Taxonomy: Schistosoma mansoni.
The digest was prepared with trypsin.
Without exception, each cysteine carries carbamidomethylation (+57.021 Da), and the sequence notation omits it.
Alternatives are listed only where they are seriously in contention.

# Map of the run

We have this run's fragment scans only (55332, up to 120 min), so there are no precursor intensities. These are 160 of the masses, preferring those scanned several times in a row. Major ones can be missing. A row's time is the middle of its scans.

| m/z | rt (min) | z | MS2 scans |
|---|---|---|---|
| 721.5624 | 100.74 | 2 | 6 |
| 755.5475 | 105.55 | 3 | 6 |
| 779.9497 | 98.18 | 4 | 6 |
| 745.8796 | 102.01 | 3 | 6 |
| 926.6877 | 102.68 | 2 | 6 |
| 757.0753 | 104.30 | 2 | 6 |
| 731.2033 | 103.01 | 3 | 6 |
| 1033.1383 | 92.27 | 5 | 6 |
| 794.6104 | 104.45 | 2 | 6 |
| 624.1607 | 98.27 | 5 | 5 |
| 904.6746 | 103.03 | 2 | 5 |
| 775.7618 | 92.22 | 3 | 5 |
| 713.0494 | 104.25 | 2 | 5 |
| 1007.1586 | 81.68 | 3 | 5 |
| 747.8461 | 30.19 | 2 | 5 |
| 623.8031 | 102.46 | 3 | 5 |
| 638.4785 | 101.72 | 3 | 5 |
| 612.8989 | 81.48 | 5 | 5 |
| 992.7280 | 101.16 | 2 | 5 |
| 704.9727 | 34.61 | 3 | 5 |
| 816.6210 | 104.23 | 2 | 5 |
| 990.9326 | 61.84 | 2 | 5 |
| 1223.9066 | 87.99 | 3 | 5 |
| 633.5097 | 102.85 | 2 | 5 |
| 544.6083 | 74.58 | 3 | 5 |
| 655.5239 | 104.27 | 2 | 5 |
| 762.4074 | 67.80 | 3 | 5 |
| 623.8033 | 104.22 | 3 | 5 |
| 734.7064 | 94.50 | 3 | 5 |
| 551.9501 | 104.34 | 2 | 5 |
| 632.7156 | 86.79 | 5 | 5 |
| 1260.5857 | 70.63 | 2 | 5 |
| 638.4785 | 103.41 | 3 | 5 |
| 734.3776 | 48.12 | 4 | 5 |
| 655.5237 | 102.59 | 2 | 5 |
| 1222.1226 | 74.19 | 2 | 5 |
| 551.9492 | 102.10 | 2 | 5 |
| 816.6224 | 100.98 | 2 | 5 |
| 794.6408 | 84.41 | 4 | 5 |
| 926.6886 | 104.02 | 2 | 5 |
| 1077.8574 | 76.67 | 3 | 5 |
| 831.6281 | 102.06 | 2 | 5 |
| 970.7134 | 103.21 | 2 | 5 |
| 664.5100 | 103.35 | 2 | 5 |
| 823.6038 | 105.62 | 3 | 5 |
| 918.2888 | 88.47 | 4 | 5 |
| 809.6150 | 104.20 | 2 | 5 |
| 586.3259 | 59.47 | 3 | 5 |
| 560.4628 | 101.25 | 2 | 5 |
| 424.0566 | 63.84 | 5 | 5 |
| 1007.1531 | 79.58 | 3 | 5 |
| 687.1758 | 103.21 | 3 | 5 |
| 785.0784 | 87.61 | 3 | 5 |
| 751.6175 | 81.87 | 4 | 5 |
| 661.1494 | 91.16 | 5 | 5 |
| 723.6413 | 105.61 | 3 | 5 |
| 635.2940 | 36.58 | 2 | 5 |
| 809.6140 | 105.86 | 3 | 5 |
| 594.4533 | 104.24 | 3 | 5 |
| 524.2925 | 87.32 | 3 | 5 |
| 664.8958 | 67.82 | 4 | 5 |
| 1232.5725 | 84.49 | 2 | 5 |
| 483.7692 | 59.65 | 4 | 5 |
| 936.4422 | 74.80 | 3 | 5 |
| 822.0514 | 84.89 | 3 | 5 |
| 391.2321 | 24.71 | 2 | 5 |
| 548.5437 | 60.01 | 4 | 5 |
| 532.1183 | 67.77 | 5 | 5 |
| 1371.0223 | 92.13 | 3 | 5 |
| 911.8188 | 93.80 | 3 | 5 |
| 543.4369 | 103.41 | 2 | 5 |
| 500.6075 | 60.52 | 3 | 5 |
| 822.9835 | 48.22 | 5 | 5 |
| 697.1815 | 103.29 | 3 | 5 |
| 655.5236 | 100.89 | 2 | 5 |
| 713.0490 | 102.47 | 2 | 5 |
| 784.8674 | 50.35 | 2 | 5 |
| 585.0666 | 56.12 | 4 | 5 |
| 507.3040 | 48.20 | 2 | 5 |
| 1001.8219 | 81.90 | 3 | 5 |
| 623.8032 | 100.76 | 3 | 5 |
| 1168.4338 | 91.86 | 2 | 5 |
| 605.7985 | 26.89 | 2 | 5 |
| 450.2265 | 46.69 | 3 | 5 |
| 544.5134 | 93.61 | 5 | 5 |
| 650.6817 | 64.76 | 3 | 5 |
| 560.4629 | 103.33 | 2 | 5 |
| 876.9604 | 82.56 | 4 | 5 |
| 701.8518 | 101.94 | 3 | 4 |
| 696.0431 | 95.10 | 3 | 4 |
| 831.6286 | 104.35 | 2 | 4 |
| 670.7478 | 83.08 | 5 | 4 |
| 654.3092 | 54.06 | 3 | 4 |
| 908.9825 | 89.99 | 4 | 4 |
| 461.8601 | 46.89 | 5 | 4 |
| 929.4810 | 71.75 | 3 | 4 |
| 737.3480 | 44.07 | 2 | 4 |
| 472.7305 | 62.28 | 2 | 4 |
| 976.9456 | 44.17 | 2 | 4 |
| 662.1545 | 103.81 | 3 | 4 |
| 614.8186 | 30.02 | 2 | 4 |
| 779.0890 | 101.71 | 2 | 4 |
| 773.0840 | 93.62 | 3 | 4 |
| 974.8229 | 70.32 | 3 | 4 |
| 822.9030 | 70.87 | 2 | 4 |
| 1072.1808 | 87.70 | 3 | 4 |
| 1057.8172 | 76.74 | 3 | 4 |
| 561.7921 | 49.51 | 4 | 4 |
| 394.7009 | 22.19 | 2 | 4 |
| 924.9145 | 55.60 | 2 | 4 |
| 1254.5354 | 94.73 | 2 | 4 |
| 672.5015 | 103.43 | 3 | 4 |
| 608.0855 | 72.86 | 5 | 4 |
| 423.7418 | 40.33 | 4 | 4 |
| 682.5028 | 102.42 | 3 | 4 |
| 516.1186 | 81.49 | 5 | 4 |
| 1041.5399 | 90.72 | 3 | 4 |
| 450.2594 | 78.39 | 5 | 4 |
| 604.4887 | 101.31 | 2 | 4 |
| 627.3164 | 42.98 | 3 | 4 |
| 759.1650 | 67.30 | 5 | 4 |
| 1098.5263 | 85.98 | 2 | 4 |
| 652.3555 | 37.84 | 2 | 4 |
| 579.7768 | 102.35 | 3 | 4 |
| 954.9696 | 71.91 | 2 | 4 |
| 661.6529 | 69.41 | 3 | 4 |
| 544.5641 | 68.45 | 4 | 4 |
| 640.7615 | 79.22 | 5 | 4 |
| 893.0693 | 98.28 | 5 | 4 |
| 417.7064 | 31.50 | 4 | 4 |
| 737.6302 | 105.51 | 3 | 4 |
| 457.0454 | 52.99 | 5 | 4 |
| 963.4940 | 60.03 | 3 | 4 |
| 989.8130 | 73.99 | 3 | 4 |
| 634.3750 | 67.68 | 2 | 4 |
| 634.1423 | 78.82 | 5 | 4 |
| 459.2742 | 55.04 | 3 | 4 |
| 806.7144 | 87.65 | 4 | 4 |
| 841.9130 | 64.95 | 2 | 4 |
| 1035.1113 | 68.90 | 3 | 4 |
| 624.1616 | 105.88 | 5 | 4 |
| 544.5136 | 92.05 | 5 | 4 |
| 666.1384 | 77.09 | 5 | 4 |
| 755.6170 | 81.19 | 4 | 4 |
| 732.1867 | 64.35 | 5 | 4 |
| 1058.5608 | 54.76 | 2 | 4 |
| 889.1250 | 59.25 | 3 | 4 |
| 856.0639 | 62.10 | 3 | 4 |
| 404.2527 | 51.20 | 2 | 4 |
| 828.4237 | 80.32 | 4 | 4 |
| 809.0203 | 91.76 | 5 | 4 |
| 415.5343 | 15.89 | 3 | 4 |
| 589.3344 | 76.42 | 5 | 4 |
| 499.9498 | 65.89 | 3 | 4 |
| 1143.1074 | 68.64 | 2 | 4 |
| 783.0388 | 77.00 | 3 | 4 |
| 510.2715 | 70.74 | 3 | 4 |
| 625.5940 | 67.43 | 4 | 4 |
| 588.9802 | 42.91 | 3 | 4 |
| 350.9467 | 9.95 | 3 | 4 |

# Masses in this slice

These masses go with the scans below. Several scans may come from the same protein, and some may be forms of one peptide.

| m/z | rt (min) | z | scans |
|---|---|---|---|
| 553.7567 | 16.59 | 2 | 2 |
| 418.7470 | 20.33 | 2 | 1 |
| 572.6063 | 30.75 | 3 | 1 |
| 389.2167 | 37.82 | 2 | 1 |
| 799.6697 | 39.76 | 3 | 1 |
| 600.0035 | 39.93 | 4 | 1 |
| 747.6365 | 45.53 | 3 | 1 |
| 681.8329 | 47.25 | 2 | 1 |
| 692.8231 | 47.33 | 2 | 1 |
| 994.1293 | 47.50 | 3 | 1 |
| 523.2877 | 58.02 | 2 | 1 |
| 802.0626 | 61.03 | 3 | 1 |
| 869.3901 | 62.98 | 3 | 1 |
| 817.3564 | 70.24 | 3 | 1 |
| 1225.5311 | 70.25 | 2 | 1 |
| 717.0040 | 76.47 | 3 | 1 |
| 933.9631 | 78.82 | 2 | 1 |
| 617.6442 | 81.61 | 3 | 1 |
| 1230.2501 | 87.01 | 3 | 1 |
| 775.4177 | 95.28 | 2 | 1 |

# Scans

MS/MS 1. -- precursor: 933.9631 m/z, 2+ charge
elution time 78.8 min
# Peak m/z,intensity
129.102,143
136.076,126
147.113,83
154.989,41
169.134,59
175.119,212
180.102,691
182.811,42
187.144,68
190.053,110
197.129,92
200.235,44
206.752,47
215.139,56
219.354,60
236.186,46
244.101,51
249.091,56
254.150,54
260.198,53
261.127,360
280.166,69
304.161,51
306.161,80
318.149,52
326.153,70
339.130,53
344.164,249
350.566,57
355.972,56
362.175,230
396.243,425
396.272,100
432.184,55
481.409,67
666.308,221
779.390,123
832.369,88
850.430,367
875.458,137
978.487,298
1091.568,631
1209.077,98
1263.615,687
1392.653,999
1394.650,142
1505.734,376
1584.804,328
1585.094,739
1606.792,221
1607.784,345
Candidates, best first:
- IM(+15.99)TIEGDLQAICSIMR, almost certain
From: KH domain-containing protein (A0A5K4F190)
Marked peaks: [(1392.653, "y12"), (1263.615, "y11"), (1091.568, "y9"), (1505.734, "y13"), (850.430, "y7"), (261.127, "b2"), (1607.784, "y14 13C"), (978.487, "y8"), (344.164, "b3-H2O"), (362.175, "b3"), (1606.792, "y14"), (666.308, "y5"), (175.119, "y1"), (779.390, "y6"), (197.129, "b2-CH4SO"), (306.161, "y2"), (187.144, "internal TI-CO"), (215.139, "internal TI"), (249.091, "internal M(+15.99)T")]

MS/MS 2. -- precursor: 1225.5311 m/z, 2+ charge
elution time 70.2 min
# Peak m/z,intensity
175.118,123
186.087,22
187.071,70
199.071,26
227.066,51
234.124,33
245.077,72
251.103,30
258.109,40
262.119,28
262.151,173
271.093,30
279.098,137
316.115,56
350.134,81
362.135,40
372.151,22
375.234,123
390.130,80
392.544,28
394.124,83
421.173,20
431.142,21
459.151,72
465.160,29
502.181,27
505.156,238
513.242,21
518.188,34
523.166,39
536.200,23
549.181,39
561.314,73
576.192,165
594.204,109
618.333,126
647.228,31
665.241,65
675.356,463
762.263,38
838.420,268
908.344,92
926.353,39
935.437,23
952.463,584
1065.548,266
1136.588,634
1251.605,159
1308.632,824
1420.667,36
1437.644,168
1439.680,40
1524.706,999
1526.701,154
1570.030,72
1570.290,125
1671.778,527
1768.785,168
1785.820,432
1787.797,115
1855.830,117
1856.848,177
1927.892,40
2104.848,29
Candidates, best first:
- EDYDAANFSEGDALNYGGWLSR, almost certain
From: KH domain-containing protein (A0A5K4F190)
Marked peaks: [(1524.706, "y14"), (1308.632, "y12"), (1136.588, "y10"), (952.463, "y8"), (1671.778, "y15"), (675.356, "y6"), (1785.820, "y16"), (838.420, "y7"), (1065.548, "y9"), (505.156, "b4-H2O"), (1856.848, "y17"), (262.151, "y2"), (1768.785, "y16-NH3"), (576.192, "b5-H2O"), (1251.605, "y11"), (279.098, "internal DY"), (618.333, "y5"), (375.234, "y3"), (175.118, "y1"), (594.204, "b5"), (908.344, "b8-H2O"), (394.124, "internal DYD"), (350.134, "internal YDA"), (390.130, "b3-H2O"), (561.314, "y4"), (245.077, "b2"), (187.071, "internal DA"), (665.241, "b6"), (227.066, "b2-H2O"), (1927.892, "y18"), (258.109, "internal DAA"), (926.353, "b8"), (523.166, "b4"), (762.263, "b7-NH3"), (234.124, "internal NF-CO"), (647.228, "b6-H2O"), (251.103, "internal DY-CO"), (465.160, "internal DYDA"), (262.119, "internal NF"), (935.437, "y8-NH3"), (186.087, "internal AN"), (372.151, "internal DAAN"), (421.173, "internal YDAA")]

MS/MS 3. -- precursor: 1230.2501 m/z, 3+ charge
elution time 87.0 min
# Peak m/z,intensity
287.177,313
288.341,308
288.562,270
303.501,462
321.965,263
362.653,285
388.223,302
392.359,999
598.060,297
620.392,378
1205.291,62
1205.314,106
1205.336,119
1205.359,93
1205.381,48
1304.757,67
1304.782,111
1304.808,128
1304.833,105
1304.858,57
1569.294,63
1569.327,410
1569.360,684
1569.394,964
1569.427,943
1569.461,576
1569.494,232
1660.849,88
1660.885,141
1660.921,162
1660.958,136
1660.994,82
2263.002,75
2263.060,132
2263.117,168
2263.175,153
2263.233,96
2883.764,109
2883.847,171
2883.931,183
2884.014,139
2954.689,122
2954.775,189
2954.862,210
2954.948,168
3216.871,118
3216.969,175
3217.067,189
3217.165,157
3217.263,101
Candidates, best first: unidentified

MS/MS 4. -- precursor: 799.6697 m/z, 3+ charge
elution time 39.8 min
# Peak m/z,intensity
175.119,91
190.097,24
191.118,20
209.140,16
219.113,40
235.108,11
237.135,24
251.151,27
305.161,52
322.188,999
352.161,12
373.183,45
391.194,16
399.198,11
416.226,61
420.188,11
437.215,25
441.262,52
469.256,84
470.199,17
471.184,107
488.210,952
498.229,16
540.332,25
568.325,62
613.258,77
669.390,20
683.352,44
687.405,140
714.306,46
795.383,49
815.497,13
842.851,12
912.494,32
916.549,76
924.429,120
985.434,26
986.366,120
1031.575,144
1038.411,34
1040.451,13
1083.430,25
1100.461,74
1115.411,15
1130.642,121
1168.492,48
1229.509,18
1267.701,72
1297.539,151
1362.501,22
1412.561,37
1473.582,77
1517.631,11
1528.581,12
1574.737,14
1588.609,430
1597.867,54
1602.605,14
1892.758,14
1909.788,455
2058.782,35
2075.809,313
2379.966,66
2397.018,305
Candidates, best first:
- RSEDPERDDEEDENMIDFR, almost certain
From: KH domain-containing protein (A0A5K4F190)
Marked peaks: [(322.188, "y2"), (488.210, "b4"), (1909.788, "y15"), (2075.809, "b17"), (1297.539, "y10"), (924.429, "y7"), (471.184, "b4-NH3"), (175.119, "y1"), (613.258, "internal PERDD"), (1473.582, "b12"), (1100.461, "b9"), (305.161, "y2-NH3"), (795.383, "y6"), (1168.492, "y9"), (714.306, "b6"), (373.183, "b3"), (219.113, "y3^2"), (1412.561, "y11"), (2058.782, "b17-NH3"), (1038.411, "b17^2"), (985.434, "b8"), (1083.430, "b9-NH3"), (437.215, "y3"), (1229.509, "b10"), (470.199, "b4-H2O"), (498.229, "internal DPER"), (1892.758, "y15-NH3"), (1602.605, "b13"), (420.188, "y3-NH3")]
Probably mixed in: AFLHVDTKPGSSLVK (2+, m/z 799.95): b4 469.256, b5 568.325, b6 683.352, y7 687.405, y8 815.497, b8 912.494, y9 916.549, y10 1031.575, y11 1130.642, y12 1267.701

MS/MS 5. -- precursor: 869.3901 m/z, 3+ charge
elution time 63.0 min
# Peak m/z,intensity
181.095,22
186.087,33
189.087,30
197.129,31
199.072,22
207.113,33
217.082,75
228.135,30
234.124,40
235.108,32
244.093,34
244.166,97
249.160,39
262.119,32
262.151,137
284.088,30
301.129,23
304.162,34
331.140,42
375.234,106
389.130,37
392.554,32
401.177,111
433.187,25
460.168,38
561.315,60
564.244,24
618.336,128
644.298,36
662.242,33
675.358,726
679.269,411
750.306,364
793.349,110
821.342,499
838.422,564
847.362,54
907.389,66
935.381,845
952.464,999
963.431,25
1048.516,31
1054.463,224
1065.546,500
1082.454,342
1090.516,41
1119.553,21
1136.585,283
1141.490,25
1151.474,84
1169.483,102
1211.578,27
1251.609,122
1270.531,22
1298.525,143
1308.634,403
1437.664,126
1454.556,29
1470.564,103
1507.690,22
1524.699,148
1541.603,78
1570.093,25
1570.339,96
Against scan 2, this peptide measures about 156.10 Da heavier. Recurring here: that scan's y6, y7, y8, y9, y10, y11, y12 and y14. Moved by the same mass: scan 2's b2 to 401.177 (b3 here), b4 to 679.269 (b5 here), b5 to 750.306 (b6 here), b6 to 821.342 (b7 here), b8 to 1082.454 (b9 here).
Candidates, best first:
- REDYDAANFSEGDALNYGGWLSR, almost certain
From: KH domain-containing protein (A0A5K4F190)
Marked peaks: [(952.464, "y8"), (935.381, "b8"), (675.358, "y6"), (838.422, "y7"), (1065.546, "y9"), (821.342, "b7"), (679.269, "b5"), (1308.634, "y12"), (750.306, "b6"), (1082.454, "b9"), (1136.585, "y10"), (1054.463, "a9"), (1524.699, "y14"), (1298.525, "b11"), (262.151, "y2"), (618.336, "y5"), (1437.664, "y13"), (1251.609, "y11"), (401.177, "b3"), (793.349, "a7"), (375.234, "y3"), (1470.564, "b13"), (1169.483, "b10"), (1151.474, "b10-H2O"), (1541.603, "b14"), (217.082, "internal SE"), (907.389, "a8"), (561.315, "y4"), (234.124, "internal NF-CO"), (389.130, "internal SEGD"), (244.093, "internal GDA"), (186.087, "internal AN"), (207.113, "internal FS-CO"), (662.242, "b5-NH3"), (262.119, "internal NF"), (235.108, "internal FS"), (1048.516, "y9-NH3"), (228.135, "internal LN"), (189.087, "internal SE-CO"), (1141.490, "a10"), (564.244, "b4"), (301.129, "internal GGW"), (1507.690, "y14-NH3"), (199.072, "internal SE-H2O"), (1270.531, "a11"), (1119.553, "y10-NH3")]

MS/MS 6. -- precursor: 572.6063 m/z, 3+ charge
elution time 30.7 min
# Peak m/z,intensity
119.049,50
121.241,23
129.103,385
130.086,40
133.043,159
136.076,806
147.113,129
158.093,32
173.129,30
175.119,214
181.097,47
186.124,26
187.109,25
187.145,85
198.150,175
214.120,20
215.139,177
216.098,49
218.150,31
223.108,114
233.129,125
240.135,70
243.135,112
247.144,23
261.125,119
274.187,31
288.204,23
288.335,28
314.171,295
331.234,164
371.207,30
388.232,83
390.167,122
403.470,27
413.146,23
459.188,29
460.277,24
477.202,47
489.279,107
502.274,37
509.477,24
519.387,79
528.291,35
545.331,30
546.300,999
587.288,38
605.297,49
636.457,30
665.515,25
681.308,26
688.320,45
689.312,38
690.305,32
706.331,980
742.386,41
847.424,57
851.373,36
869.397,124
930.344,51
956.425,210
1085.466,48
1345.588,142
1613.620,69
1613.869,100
Candidates, best first:
- IEKPYESYCGTNVR, almost certain
From: Putative vacuolar protein sorting 26, vps26 (A0A3Q0KV94)
Marked peaks: [(546.300, "y5"), (706.331, "y6"), (136.076, "imm. Y"), (175.119, "y1"), (956.425, "y8"), (215.139, "a2"), (133.043, "imm. C(cam)"), (1345.588, "y11"), (233.129, "internal PY-CO"), (869.397, "y7"), (390.167, "internal PYE"), (261.125, "internal PY"), (243.135, "b2"), (489.279, "y4"), (388.232, "y3"), (847.424, "b7"), (216.098, "internal TN"), (1085.466, "y9"), (477.202, "internal PYES"), (688.320, "y6-H2O"), (742.386, "b6-H2O"), (689.312, "y6-NH3"), (528.291, "y5-H2O"), (158.093, "y1-NH3"), (274.187, "y2"), (371.207, "y3-NH3"), (186.124, "internal NV-CO"), (214.120, "internal NV")]

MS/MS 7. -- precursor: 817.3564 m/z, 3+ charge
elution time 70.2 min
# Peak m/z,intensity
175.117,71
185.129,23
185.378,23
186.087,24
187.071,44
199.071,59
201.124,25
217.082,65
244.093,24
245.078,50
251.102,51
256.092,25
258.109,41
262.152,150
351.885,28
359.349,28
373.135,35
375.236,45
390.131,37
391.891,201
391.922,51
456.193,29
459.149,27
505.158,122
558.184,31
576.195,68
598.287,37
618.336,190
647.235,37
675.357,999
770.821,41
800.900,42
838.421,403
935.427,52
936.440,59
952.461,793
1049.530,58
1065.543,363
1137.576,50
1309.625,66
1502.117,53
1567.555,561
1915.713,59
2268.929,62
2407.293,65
Same neutral mass as scan 2, in a different charge state and at about the same time. Recurring here: scan 2's y1, y2, y3, y5, y6, y7, y8 and y9.
Candidates, best first:
- EDYDAANFSEGDALNYGGWLSR, highly likely
From: KH domain-containing protein (A0A5K4F190)
Marked peaks: [(675.357, "y6"), (952.461, "y8"), (838.421, "y7"), (1065.543, "y9"), (618.336, "y5"), (262.152, "y2"), (505.158, "b4-H2O"), (175.117, "y1"), (576.195, "b5-H2O"), (217.082, "a2"), (935.427, "y8-NH3"), (245.078, "b2"), (375.236, "y3"), (187.071, "internal DA"), (258.109, "internal DAA"), (647.235, "b6-H2O"), (390.131, "b3-H2O"), (373.135, "internal EGDA"), (201.124, "internal LS"), (244.093, "internal GDA"), (186.087, "internal AN"), (185.129, "internal AL")]

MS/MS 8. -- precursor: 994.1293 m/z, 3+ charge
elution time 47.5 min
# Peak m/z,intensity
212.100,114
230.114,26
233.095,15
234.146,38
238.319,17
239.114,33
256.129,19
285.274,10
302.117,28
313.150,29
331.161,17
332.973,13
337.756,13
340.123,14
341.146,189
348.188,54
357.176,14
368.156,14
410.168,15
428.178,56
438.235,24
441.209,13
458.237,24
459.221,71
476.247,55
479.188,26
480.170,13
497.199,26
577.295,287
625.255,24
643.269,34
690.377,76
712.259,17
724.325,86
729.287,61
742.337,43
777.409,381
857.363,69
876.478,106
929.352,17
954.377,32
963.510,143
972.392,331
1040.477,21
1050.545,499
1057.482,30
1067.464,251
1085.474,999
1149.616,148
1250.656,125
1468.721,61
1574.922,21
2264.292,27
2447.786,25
Candidates, best first:
- HTESSTVDDLPNESSMTVSSVSITQNSK, almost certain
From: Putative vacuolar protein sorting 26, vps26 (A0A3Q0KV94)
Marked peaks: [(1085.474, "b10"), (1050.545, "y10"), (777.409, "y7"), (972.392, "b9"), (577.295, "y5"), (1067.464, "b10-H2O"), (341.146, "internal PNE"), (1149.616, "y11"), (963.510, "y9"), (1250.656, "y12"), (876.478, "y8"), (724.325, "b7-H2O"), (690.377, "y6"), (459.221, "y4-NH3"), (857.363, "b8"), (1468.721, "y14"), (428.178, "internal PNES"), (476.247, "y4"), (348.188, "y3"), (742.337, "b7"), (234.146, "y2"), (643.269, "b6"), (239.114, "b2"), (954.377, "b9-H2O"), (1057.482, "a10"), (230.114, "y4-NH3^2"), (458.237, "y4-H2O"), (625.255, "b6-H2O"), (331.161, "y3-NH3"), (233.095, "internal MT"), (368.156, "b3")]

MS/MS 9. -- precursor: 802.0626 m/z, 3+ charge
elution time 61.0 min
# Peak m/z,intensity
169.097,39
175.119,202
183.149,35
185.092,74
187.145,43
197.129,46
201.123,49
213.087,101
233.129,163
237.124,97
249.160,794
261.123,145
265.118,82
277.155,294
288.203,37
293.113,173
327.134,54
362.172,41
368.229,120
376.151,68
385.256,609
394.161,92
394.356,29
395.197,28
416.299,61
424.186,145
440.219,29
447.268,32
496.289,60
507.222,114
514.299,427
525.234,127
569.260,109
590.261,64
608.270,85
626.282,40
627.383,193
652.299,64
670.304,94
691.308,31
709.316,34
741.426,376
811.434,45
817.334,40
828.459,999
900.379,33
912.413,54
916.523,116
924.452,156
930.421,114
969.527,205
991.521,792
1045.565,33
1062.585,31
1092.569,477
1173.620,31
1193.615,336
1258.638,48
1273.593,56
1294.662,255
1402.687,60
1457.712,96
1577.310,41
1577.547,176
Candidates, best first: no peptide assigned

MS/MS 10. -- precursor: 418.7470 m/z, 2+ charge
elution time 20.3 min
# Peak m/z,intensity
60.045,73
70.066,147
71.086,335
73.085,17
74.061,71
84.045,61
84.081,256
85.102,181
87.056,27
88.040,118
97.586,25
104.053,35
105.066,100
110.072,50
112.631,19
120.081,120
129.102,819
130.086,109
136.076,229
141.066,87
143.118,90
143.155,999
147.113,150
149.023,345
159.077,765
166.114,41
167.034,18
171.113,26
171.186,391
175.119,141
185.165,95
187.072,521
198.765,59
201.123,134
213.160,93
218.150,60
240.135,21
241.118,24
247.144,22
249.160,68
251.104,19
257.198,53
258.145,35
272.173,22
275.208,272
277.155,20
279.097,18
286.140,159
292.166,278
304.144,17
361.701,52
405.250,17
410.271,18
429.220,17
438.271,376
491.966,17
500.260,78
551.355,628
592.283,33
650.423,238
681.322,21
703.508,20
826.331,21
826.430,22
Candidates, best first:
- DAVLYKK, almost certain
From: Cytochrome-c oxidase (G4VS06)
Marked peaks: [(129.102, "y1-H2O"), (159.077, "a2"), (551.355, "y4"), (187.072, "b2"), (438.271, "y3"), (275.208, "y2"), (84.081, "imm. K-NH3"), (650.423, "y5"), (136.076, "imm. Y"), (286.140, "b3"), (147.113, "y1"), (88.040, "a1"), (130.086, "y1-NH3"), (257.198, "y2-H2O"), (258.145, "a3"), (405.250, "internal LYK")]

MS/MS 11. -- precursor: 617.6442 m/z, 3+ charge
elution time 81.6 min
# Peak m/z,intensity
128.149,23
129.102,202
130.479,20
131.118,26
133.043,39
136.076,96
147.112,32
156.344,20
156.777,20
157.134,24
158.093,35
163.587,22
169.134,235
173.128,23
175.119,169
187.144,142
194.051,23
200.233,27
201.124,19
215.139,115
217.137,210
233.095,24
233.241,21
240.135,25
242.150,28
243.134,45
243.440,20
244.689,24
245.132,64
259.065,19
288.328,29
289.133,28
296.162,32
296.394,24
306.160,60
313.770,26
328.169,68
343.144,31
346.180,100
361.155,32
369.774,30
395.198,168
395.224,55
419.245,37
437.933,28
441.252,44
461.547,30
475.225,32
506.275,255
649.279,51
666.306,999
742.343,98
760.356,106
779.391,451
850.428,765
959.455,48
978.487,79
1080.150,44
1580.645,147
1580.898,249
Relative to scan 1, this peptide measures about 16.00 Da lighter. The peaks in common include that scan's y1, y2, y5, y6, y7 and y8. Moved by the same mass: that scan's b2 to 245.132, b3 to 346.180.
Candidates, best first:
- IMTIEGDLQAICSIMR, almost certain
From: KH domain-containing protein (A0A5K4F190)
Marked peaks: [(666.306, "y5"), (850.428, "y7"), (779.391, "y6"), (506.275, "y4"), (217.137, "a2"), (175.119, "y1"), (187.144, "internal TI-CO"), (215.139, "internal TI"), (760.356, "b7"), (346.180, "b3"), (742.343, "b7-H2O"), (978.487, "y8"), (328.169, "b3-H2O"), (245.132, "b2"), (306.160, "y2"), (649.279, "y5-NH3"), (243.134, "internal IE"), (441.252, "b4-H2O"), (133.043, "imm. C(cam)"), (419.245, "y3"), (158.093, "y1-NH3"), (361.155, "internal ICS"), (475.225, "internal MTIE"), (343.144, "internal ICS-H2O"), (289.133, "y2-NH3"), (242.150, "internal LQ"), (233.095, "internal MT"), (173.128, "internal SI-CO"), (201.124, "internal SI")]

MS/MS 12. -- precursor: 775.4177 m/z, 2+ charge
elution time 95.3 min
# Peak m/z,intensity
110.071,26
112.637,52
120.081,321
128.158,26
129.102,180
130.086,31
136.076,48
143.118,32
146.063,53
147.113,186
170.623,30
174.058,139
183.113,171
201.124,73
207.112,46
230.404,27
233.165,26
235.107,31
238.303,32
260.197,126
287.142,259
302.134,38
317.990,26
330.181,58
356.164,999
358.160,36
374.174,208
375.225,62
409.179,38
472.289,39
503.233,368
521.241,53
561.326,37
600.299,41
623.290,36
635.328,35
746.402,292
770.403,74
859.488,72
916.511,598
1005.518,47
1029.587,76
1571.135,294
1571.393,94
Candidates, best first:
- (+42.01)-MLSFLGLGQSVDIK, almost certain
From: Putative vacuolar protein sorting 26, vps26 (A0A3Q0KV94)
Marked peaks: [(356.164, "b3-H2O"), (916.511, "y9"), (503.233, "b4-H2O"), (120.081, "imm. F"), (746.402, "y7"), (287.142, "b2"), (374.174, "b3"), (147.113, "y1"), (129.102, "y1-H2O"), (183.113, "internal LS-H2O"), (174.058, "b1"), (260.197, "y2"), (1029.587, "y10"), (201.124, "internal LS"), (859.488, "y8"), (375.225, "y3"), (146.063, "a1"), (521.241, "b4"), (207.112, "internal SF-CO"), (302.134, "internal SVD"), (561.326, "y5"), (130.086, "y1-NH3"), (235.107, "internal SF")]

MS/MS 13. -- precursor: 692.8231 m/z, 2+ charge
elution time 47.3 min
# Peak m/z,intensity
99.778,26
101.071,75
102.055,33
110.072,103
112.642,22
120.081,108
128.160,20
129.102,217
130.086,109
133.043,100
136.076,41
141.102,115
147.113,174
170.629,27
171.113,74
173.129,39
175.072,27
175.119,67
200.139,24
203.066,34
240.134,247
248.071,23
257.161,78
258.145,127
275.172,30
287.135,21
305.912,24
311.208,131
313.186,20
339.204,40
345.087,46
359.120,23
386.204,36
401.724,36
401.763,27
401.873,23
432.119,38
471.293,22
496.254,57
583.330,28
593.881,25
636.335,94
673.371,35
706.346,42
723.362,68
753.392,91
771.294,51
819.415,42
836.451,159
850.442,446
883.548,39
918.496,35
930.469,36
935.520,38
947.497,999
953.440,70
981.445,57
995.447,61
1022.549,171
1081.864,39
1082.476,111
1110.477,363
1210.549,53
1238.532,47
Candidates, best first:
- DSCSVLSPLEQK, carrying a sodium ion in place of a proton (+21.982 Da) at an undetermined site, highly likely
From: Cytochrome-c oxidase (G4VS06)
Marked peaks: [(1110.477, "b10"), (129.102, "y1-H2O"), (147.113, "y1"), (1022.549, "y9"), (836.451, "y7"), (258.145, "y2-NH3"), (1082.476, "a10"), (130.086, "y1-NH3"), (133.043, "imm. C(cam)"), (636.335, "y5"), (257.161, "y2-H2O"), (101.071, "imm. Q"), (723.362, "y6"), (1238.532, "b11"), (345.087, "b3-H2O"), (706.346, "y6-NH3"), (819.415, "y7-NH3"), (432.119, "b4-H2O"), (935.520, "y8"), (918.496, "y8-NH3"), (203.066, "b2"), (275.172, "y2"), (175.072, "a2")]

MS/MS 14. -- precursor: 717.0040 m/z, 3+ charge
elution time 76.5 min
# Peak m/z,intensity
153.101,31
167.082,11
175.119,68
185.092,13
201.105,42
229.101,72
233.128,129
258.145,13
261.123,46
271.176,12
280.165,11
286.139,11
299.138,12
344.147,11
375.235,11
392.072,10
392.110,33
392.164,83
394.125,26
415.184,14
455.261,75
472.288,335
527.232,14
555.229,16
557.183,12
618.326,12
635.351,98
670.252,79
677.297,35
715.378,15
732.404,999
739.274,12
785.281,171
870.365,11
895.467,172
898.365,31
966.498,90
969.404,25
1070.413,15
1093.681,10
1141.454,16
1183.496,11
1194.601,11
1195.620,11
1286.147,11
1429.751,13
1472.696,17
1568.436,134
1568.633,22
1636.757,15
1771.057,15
Candidates, best first:
- N(+0.98)GIPMYYDDLAYPYPSIR, highly likely
From: Cytochrome-c oxidase (G4VS06)
Marked peaks: [(732.404, "y6"), (472.288, "y4"), (895.467, "y7"), (785.281, "internal PMYYDD"), (233.128, "internal YP-CO"), (635.351, "y5"), (966.498, "y8"), (392.164, "internal PMY"), (670.252, "internal PMYYD"), (455.261, "y4-NH3"), (229.101, "internal PM"), (175.119, "y1"), (261.123, "internal YP"), (201.105, "internal PM-CO"), (677.297, "b6"), (394.125, "internal YDD"), (1472.696, "y12"), (555.229, "internal PMYY"), (1070.413, "b9"), (715.378, "y6-NH3"), (415.184, "internal DDLA"), (258.145, "a3"), (185.092, "internal PS"), (271.176, "y2-NH3"), (557.183, "internal YYDD"), (618.326, "y5-NH3"), (344.147, "internal DDL"), (1183.496, "b10"), (167.082, "internal PS-H2O"), (375.235, "y3"), (286.139, "b3")]

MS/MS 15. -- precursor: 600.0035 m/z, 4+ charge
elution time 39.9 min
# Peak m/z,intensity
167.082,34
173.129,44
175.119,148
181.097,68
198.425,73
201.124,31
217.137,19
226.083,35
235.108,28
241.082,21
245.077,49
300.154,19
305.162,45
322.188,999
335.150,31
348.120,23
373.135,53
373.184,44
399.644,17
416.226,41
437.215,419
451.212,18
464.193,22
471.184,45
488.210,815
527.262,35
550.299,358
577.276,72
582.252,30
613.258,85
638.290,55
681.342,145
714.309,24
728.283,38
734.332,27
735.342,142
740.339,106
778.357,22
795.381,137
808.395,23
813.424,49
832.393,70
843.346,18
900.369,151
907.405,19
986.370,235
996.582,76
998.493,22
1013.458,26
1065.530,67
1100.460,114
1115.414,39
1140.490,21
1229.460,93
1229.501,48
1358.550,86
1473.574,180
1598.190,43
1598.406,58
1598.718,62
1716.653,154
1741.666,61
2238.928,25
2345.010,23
The same neutral mass as scan 4, at another charge and at about the same time. Recurring here: that scan's b6, b9, b10, b12, y1, y2, y3 and y6.
Candidates, best first:
- RSEDPERDDEEDENMIDFR, almost certain
From: KH domain-containing protein (A0A5K4F190)
Marked peaks: [(322.188, "y2"), (488.210, "b4"), (437.215, "y3"), (550.299, "y4"), (1473.574, "b12"), (1716.653, "b14"), (175.119, "y1"), (681.342, "y5"), (795.381, "y6"), (1100.460, "b9"), (1358.550, "b11"), (613.258, "internal PERDD"), (245.077, "internal ED"), (1229.501, "b10"), (305.162, "y2-NH3"), (471.184, "b4-NH3"), (373.184, "b3"), (728.283, "b12-H2O^2"), (714.309, "b6"), (778.357, "y6-NH3"), (907.405, "y7-NH3")]
Probably mixed in: GEICYLECR (2+, m/z 600.26): b3 300.154, y2 335.150, y3 464.193, y4 577.276, y5 740.339, y6 900.369, y7 1013.458

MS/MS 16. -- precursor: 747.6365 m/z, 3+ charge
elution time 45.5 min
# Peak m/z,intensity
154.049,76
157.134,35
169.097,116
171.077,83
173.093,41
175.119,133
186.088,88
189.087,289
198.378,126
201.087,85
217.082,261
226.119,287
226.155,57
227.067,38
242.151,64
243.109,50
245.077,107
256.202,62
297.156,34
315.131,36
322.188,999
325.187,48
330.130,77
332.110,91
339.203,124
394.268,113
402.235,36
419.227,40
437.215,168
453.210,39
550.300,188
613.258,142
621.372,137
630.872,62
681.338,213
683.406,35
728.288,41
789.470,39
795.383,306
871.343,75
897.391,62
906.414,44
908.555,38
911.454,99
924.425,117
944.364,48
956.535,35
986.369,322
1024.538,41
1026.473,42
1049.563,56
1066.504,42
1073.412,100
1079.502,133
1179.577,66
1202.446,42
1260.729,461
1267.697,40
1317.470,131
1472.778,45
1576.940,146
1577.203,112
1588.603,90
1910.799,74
Relative to scan 15, the neutral mass is about 156.10 Da lighter. Shared peaks include that scan's y1, y2, y3, y4, y5 and y6. Moved by the same mass: that scan's b3 to 217.082 (b2 here), b4 to 332.110 (b3 here), b9 to 944.364 (b8 here), b10 to 1073.412 (b9 here), b11 to 1202.446 (b10 here).
Candidates, best first:
- SEDPERDDEEDENMIDFR, almost certain
From: KH domain-containing protein (A0A5K4F190)
Marked peaks: [(322.188, "y2"), (795.383, "y6"), (189.087, "a2"), (217.082, "b2"), (681.338, "y5"), (550.300, "y4"), (437.215, "y3"), (613.258, "internal PERDD"), (175.119, "y1"), (1317.470, "b11"), (924.425, "y7"), (245.077, "internal ED"), (1073.412, "b9"), (332.110, "b3"), (944.364, "b8"), (906.414, "y7-H2O"), (1202.446, "b10"), (227.067, "internal ED-H2O")]

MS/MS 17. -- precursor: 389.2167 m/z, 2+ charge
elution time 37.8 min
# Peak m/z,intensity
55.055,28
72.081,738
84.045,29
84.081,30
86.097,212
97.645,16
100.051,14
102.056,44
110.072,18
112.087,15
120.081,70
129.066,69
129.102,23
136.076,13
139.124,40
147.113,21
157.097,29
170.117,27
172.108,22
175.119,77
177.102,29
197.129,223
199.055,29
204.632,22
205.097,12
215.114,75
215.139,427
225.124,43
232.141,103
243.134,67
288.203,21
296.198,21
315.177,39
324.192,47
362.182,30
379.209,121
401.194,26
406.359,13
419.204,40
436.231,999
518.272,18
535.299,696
Candidates, best first:
- EIVGFGR, almost certain
From: Cytochrome-c oxidase (G4VS06)
Marked peaks: [(436.231, "y4"), (72.081, "imm. V"), (535.299, "y5"), (215.139, "a2"), (86.097, "imm. L/I"), (379.209, "y3"), (232.141, "y2"), (175.119, "y1"), (215.114, "y2-NH3"), (120.081, "imm. F"), (243.134, "b2"), (324.192, "b3-H2O"), (102.056, "a1"), (225.124, "b2-H2O"), (419.204, "y4-NH3"), (362.182, "y3-NH3"), (84.045, "imm. E-H2O"), (177.102, "internal GF-CO"), (157.097, "internal VG"), (129.102, "internal VG-CO"), (518.272, "y5-NH3"), (112.087, "imm. R-NH3"), (205.097, "internal GF")]

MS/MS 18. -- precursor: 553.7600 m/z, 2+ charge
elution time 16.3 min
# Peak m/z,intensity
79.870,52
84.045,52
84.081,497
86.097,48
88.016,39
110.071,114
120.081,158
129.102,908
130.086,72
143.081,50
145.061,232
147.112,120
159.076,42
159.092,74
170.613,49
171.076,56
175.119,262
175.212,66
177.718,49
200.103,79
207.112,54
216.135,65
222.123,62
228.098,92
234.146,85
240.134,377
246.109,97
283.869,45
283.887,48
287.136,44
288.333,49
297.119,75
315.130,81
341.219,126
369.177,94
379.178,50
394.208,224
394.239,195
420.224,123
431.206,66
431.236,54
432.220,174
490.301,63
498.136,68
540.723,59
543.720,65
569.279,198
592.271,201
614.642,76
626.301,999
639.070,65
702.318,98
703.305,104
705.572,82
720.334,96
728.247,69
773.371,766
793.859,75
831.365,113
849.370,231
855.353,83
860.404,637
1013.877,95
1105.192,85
Candidates, best first:
- EKEQGDWSK, almost certain
From: Cytochrome-c oxidase (G4VS06)
Marked peaks: [(129.102, "y1-H2O"), (84.081, "imm. K-NH3"), (240.134, "b2-H2O"), (849.370, "y7"), (592.271, "y5"), (420.224, "y3"), (147.112, "y1"), (831.365, "y7-H2O"), (703.305, "y6-NH3"), (702.318, "y6-H2O"), (720.334, "y6"), (369.177, "b3-H2O"), (234.146, "y2"), (855.353, "b7-H2O"), (315.130, "internal EQG"), (297.119, "internal EQG-H2O"), (159.092, "imm. W"), (130.086, "y1-NH3"), (216.135, "y2-H2O"), (84.045, "imm. E-H2O")]

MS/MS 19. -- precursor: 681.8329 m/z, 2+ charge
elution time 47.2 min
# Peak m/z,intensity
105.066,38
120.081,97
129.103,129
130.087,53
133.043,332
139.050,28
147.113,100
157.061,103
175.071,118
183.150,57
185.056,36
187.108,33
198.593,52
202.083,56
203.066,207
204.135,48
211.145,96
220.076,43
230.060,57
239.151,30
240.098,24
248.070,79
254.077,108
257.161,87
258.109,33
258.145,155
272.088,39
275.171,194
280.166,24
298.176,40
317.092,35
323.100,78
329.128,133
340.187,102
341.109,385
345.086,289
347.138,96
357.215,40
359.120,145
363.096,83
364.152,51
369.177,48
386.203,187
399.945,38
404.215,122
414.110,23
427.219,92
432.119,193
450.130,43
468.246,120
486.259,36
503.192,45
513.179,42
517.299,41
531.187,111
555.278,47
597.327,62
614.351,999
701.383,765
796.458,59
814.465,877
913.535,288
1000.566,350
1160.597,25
Against scan 13, this peptide measures about 21.98 Da lighter. The peaks in common include that scan's b2, y1 and y2. Shifted by that mass: scan 13's y5 to 614.351, y6 to 701.383, y7 to 814.465, y8 to 913.535, y9 to 1000.566.
Candidates, best first:
- DSCSVLSPLEQK, almost certain
From: Cytochrome-c oxidase (G4VS06)
Marked peaks: [(614.351, "y5"), (814.465, "y7"), (701.383, "y6"), (1000.566, "y9"), (133.043, "imm. C(cam)"), (345.086, "b3-H2O"), (913.535, "y8"), (203.066, "b2"), (275.171, "y2"), (432.119, "b4-H2O"), (386.203, "y3-H2O"), (258.145, "y2-NH3"), (329.128, "internal CSV-H2O"), (129.103, "y1-H2O"), (404.215, "y3"), (468.246, "internal PLEQ"), (175.071, "a2"), (531.187, "b5-H2O"), (340.187, "internal PLE"), (147.113, "y1"), (211.145, "internal PL"), (347.138, "internal CSV"), (427.219, "internal SPLE"), (257.161, "y2-H2O"), (363.096, "b3"), (248.070, "internal SC"), (597.327, "y5-NH3"), (796.458, "y7-H2O"), (183.150, "internal PL-CO"), (230.060, "internal SC-H2O"), (130.087, "y1-NH3"), (450.130, "b4"), (220.076, "internal SC-CO"), (517.299, "y4"), (298.176, "internal LSP"), (185.056, "b2-H2O"), (258.109, "internal EQ"), (187.108, "internal SV"), (1160.597, "y10"), (240.098, "internal EQ-H2O"), (280.166, "internal LSP-H2O")]

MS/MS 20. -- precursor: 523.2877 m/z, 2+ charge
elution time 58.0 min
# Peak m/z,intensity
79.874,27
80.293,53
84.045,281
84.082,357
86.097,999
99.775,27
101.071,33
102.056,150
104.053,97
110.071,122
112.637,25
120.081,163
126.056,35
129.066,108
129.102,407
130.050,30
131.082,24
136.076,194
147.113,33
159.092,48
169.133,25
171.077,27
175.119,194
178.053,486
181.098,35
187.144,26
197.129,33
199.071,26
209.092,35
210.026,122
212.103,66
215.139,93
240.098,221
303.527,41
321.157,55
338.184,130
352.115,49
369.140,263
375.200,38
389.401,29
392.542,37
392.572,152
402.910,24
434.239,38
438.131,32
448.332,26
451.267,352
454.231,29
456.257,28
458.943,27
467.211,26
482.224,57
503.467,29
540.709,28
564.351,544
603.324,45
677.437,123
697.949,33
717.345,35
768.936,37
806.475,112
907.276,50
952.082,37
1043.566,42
Candidates, best first:
- (-17.03)-QQEIILYR, almost certain
From: Putative vacuolar protein sorting 26, vps26 (A0A3Q0KV94)
Marked peaks: [(86.097, "imm. L/I"), (564.351, "y4"), (451.267, "y3"), (84.045, "a1"), (369.140, "b3"), (240.098, "b2"), (136.076, "imm. Y"), (175.119, "y1"), (102.056, "imm. E"), (338.184, "y2"), (677.437, "y5"), (806.475, "y6"), (212.103, "a2"), (482.224, "b4"), (321.157, "y2-NH3"), (352.115, "b3-NH3"), (434.239, "y3-NH3"), (101.071, "imm. Q"), (454.231, "a4")]

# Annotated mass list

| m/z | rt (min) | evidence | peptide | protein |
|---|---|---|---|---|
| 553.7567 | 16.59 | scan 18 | EKEQGDWSK | Cytochrome-c oxidase (G4VS06) |
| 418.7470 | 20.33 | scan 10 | DAVLYKK | Cytochrome-c oxidase (G4VS06) |
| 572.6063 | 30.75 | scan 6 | IEKPYESYCGTNVR | Putative vacuolar protein sorting 26, vps26 (A0A3Q0KV94) |
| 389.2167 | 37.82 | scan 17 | EIVGFGR | Cytochrome-c oxidase (G4VS06) |
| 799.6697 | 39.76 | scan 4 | RSEDPERDDEEDENMIDFR | KH domain-containing protein (A0A5K4F190) |
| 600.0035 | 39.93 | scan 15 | RSEDPERDDEEDENMIDFR | KH domain-containing protein (A0A5K4F190) |
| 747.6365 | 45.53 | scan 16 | SEDPERDDEEDENMIDFR | KH domain-containing protein (A0A5K4F190) |
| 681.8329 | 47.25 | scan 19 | DSCSVLSPLEQK | Cytochrome-c oxidase (G4VS06) |
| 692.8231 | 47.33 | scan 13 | DSCSVLSPLEQK, carrying a sodium ion in place of a proton (+21.982 Da) at an undetermined site | Cytochrome-c oxidase (G4VS06) |
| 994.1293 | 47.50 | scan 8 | HTESSTVDDLPNESSMTVSSVSITQNSK | Putative vacuolar protein sorting 26, vps26 (A0A3Q0KV94) |
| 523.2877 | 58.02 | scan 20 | (-17.03)-QQEIILYR | Putative vacuolar protein sorting 26, vps26 (A0A3Q0KV94) |
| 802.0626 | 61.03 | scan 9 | unknown | - |
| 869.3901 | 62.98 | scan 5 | REDYDAANFSEGDALNYGGWLSR | KH domain-containing protein (A0A5K4F190) |
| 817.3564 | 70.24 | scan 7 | EDYDAANFSEGDALNYGGWLSR | KH domain-containing protein (A0A5K4F190) |
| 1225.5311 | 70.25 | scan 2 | EDYDAANFSEGDALNYGGWLSR | KH domain-containing protein (A0A5K4F190) |
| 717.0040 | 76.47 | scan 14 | N(+0.98)GIPMYYDDLAYPYPSIR | Cytochrome-c oxidase (G4VS06) |
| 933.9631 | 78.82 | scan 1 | IM(+15.99)TIEGDLQAICSIMR | KH domain-containing protein (A0A5K4F190) |
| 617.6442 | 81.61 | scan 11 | IMTIEGDLQAICSIMR | KH domain-containing protein (A0A5K4F190) |
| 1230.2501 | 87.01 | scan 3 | unknown | - |
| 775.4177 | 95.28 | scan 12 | (+42.01)-MLSFLGLGQSVDIK | Putative vacuolar protein sorting 26, vps26 (A0A3Q0KV94) |

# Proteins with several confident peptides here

- Scans 1, 2, 4, 5, 7, 11, 15 and 16: 5 peptides of KH domain-containing protein (A0A5K4F190). These scans cover residues 71-86, 118-136 and 211-233 of its 453 residues.
- Scans 6, 8, 12 and 20: 4 peptides of Putative vacuolar protein sorting 26, vps26 (A0A3Q0KV94). These scans cover residues 1-14, 112-125, 287-294 and 418-445 of its 445 residues.
- Scans 10, 13, 14, 17, 18 and 19: 5 peptides of Cytochrome-c oxidase (G4VS06). These scans cover residues 25-36, 45-69, 82-90 and 158-164 of its 188 residues.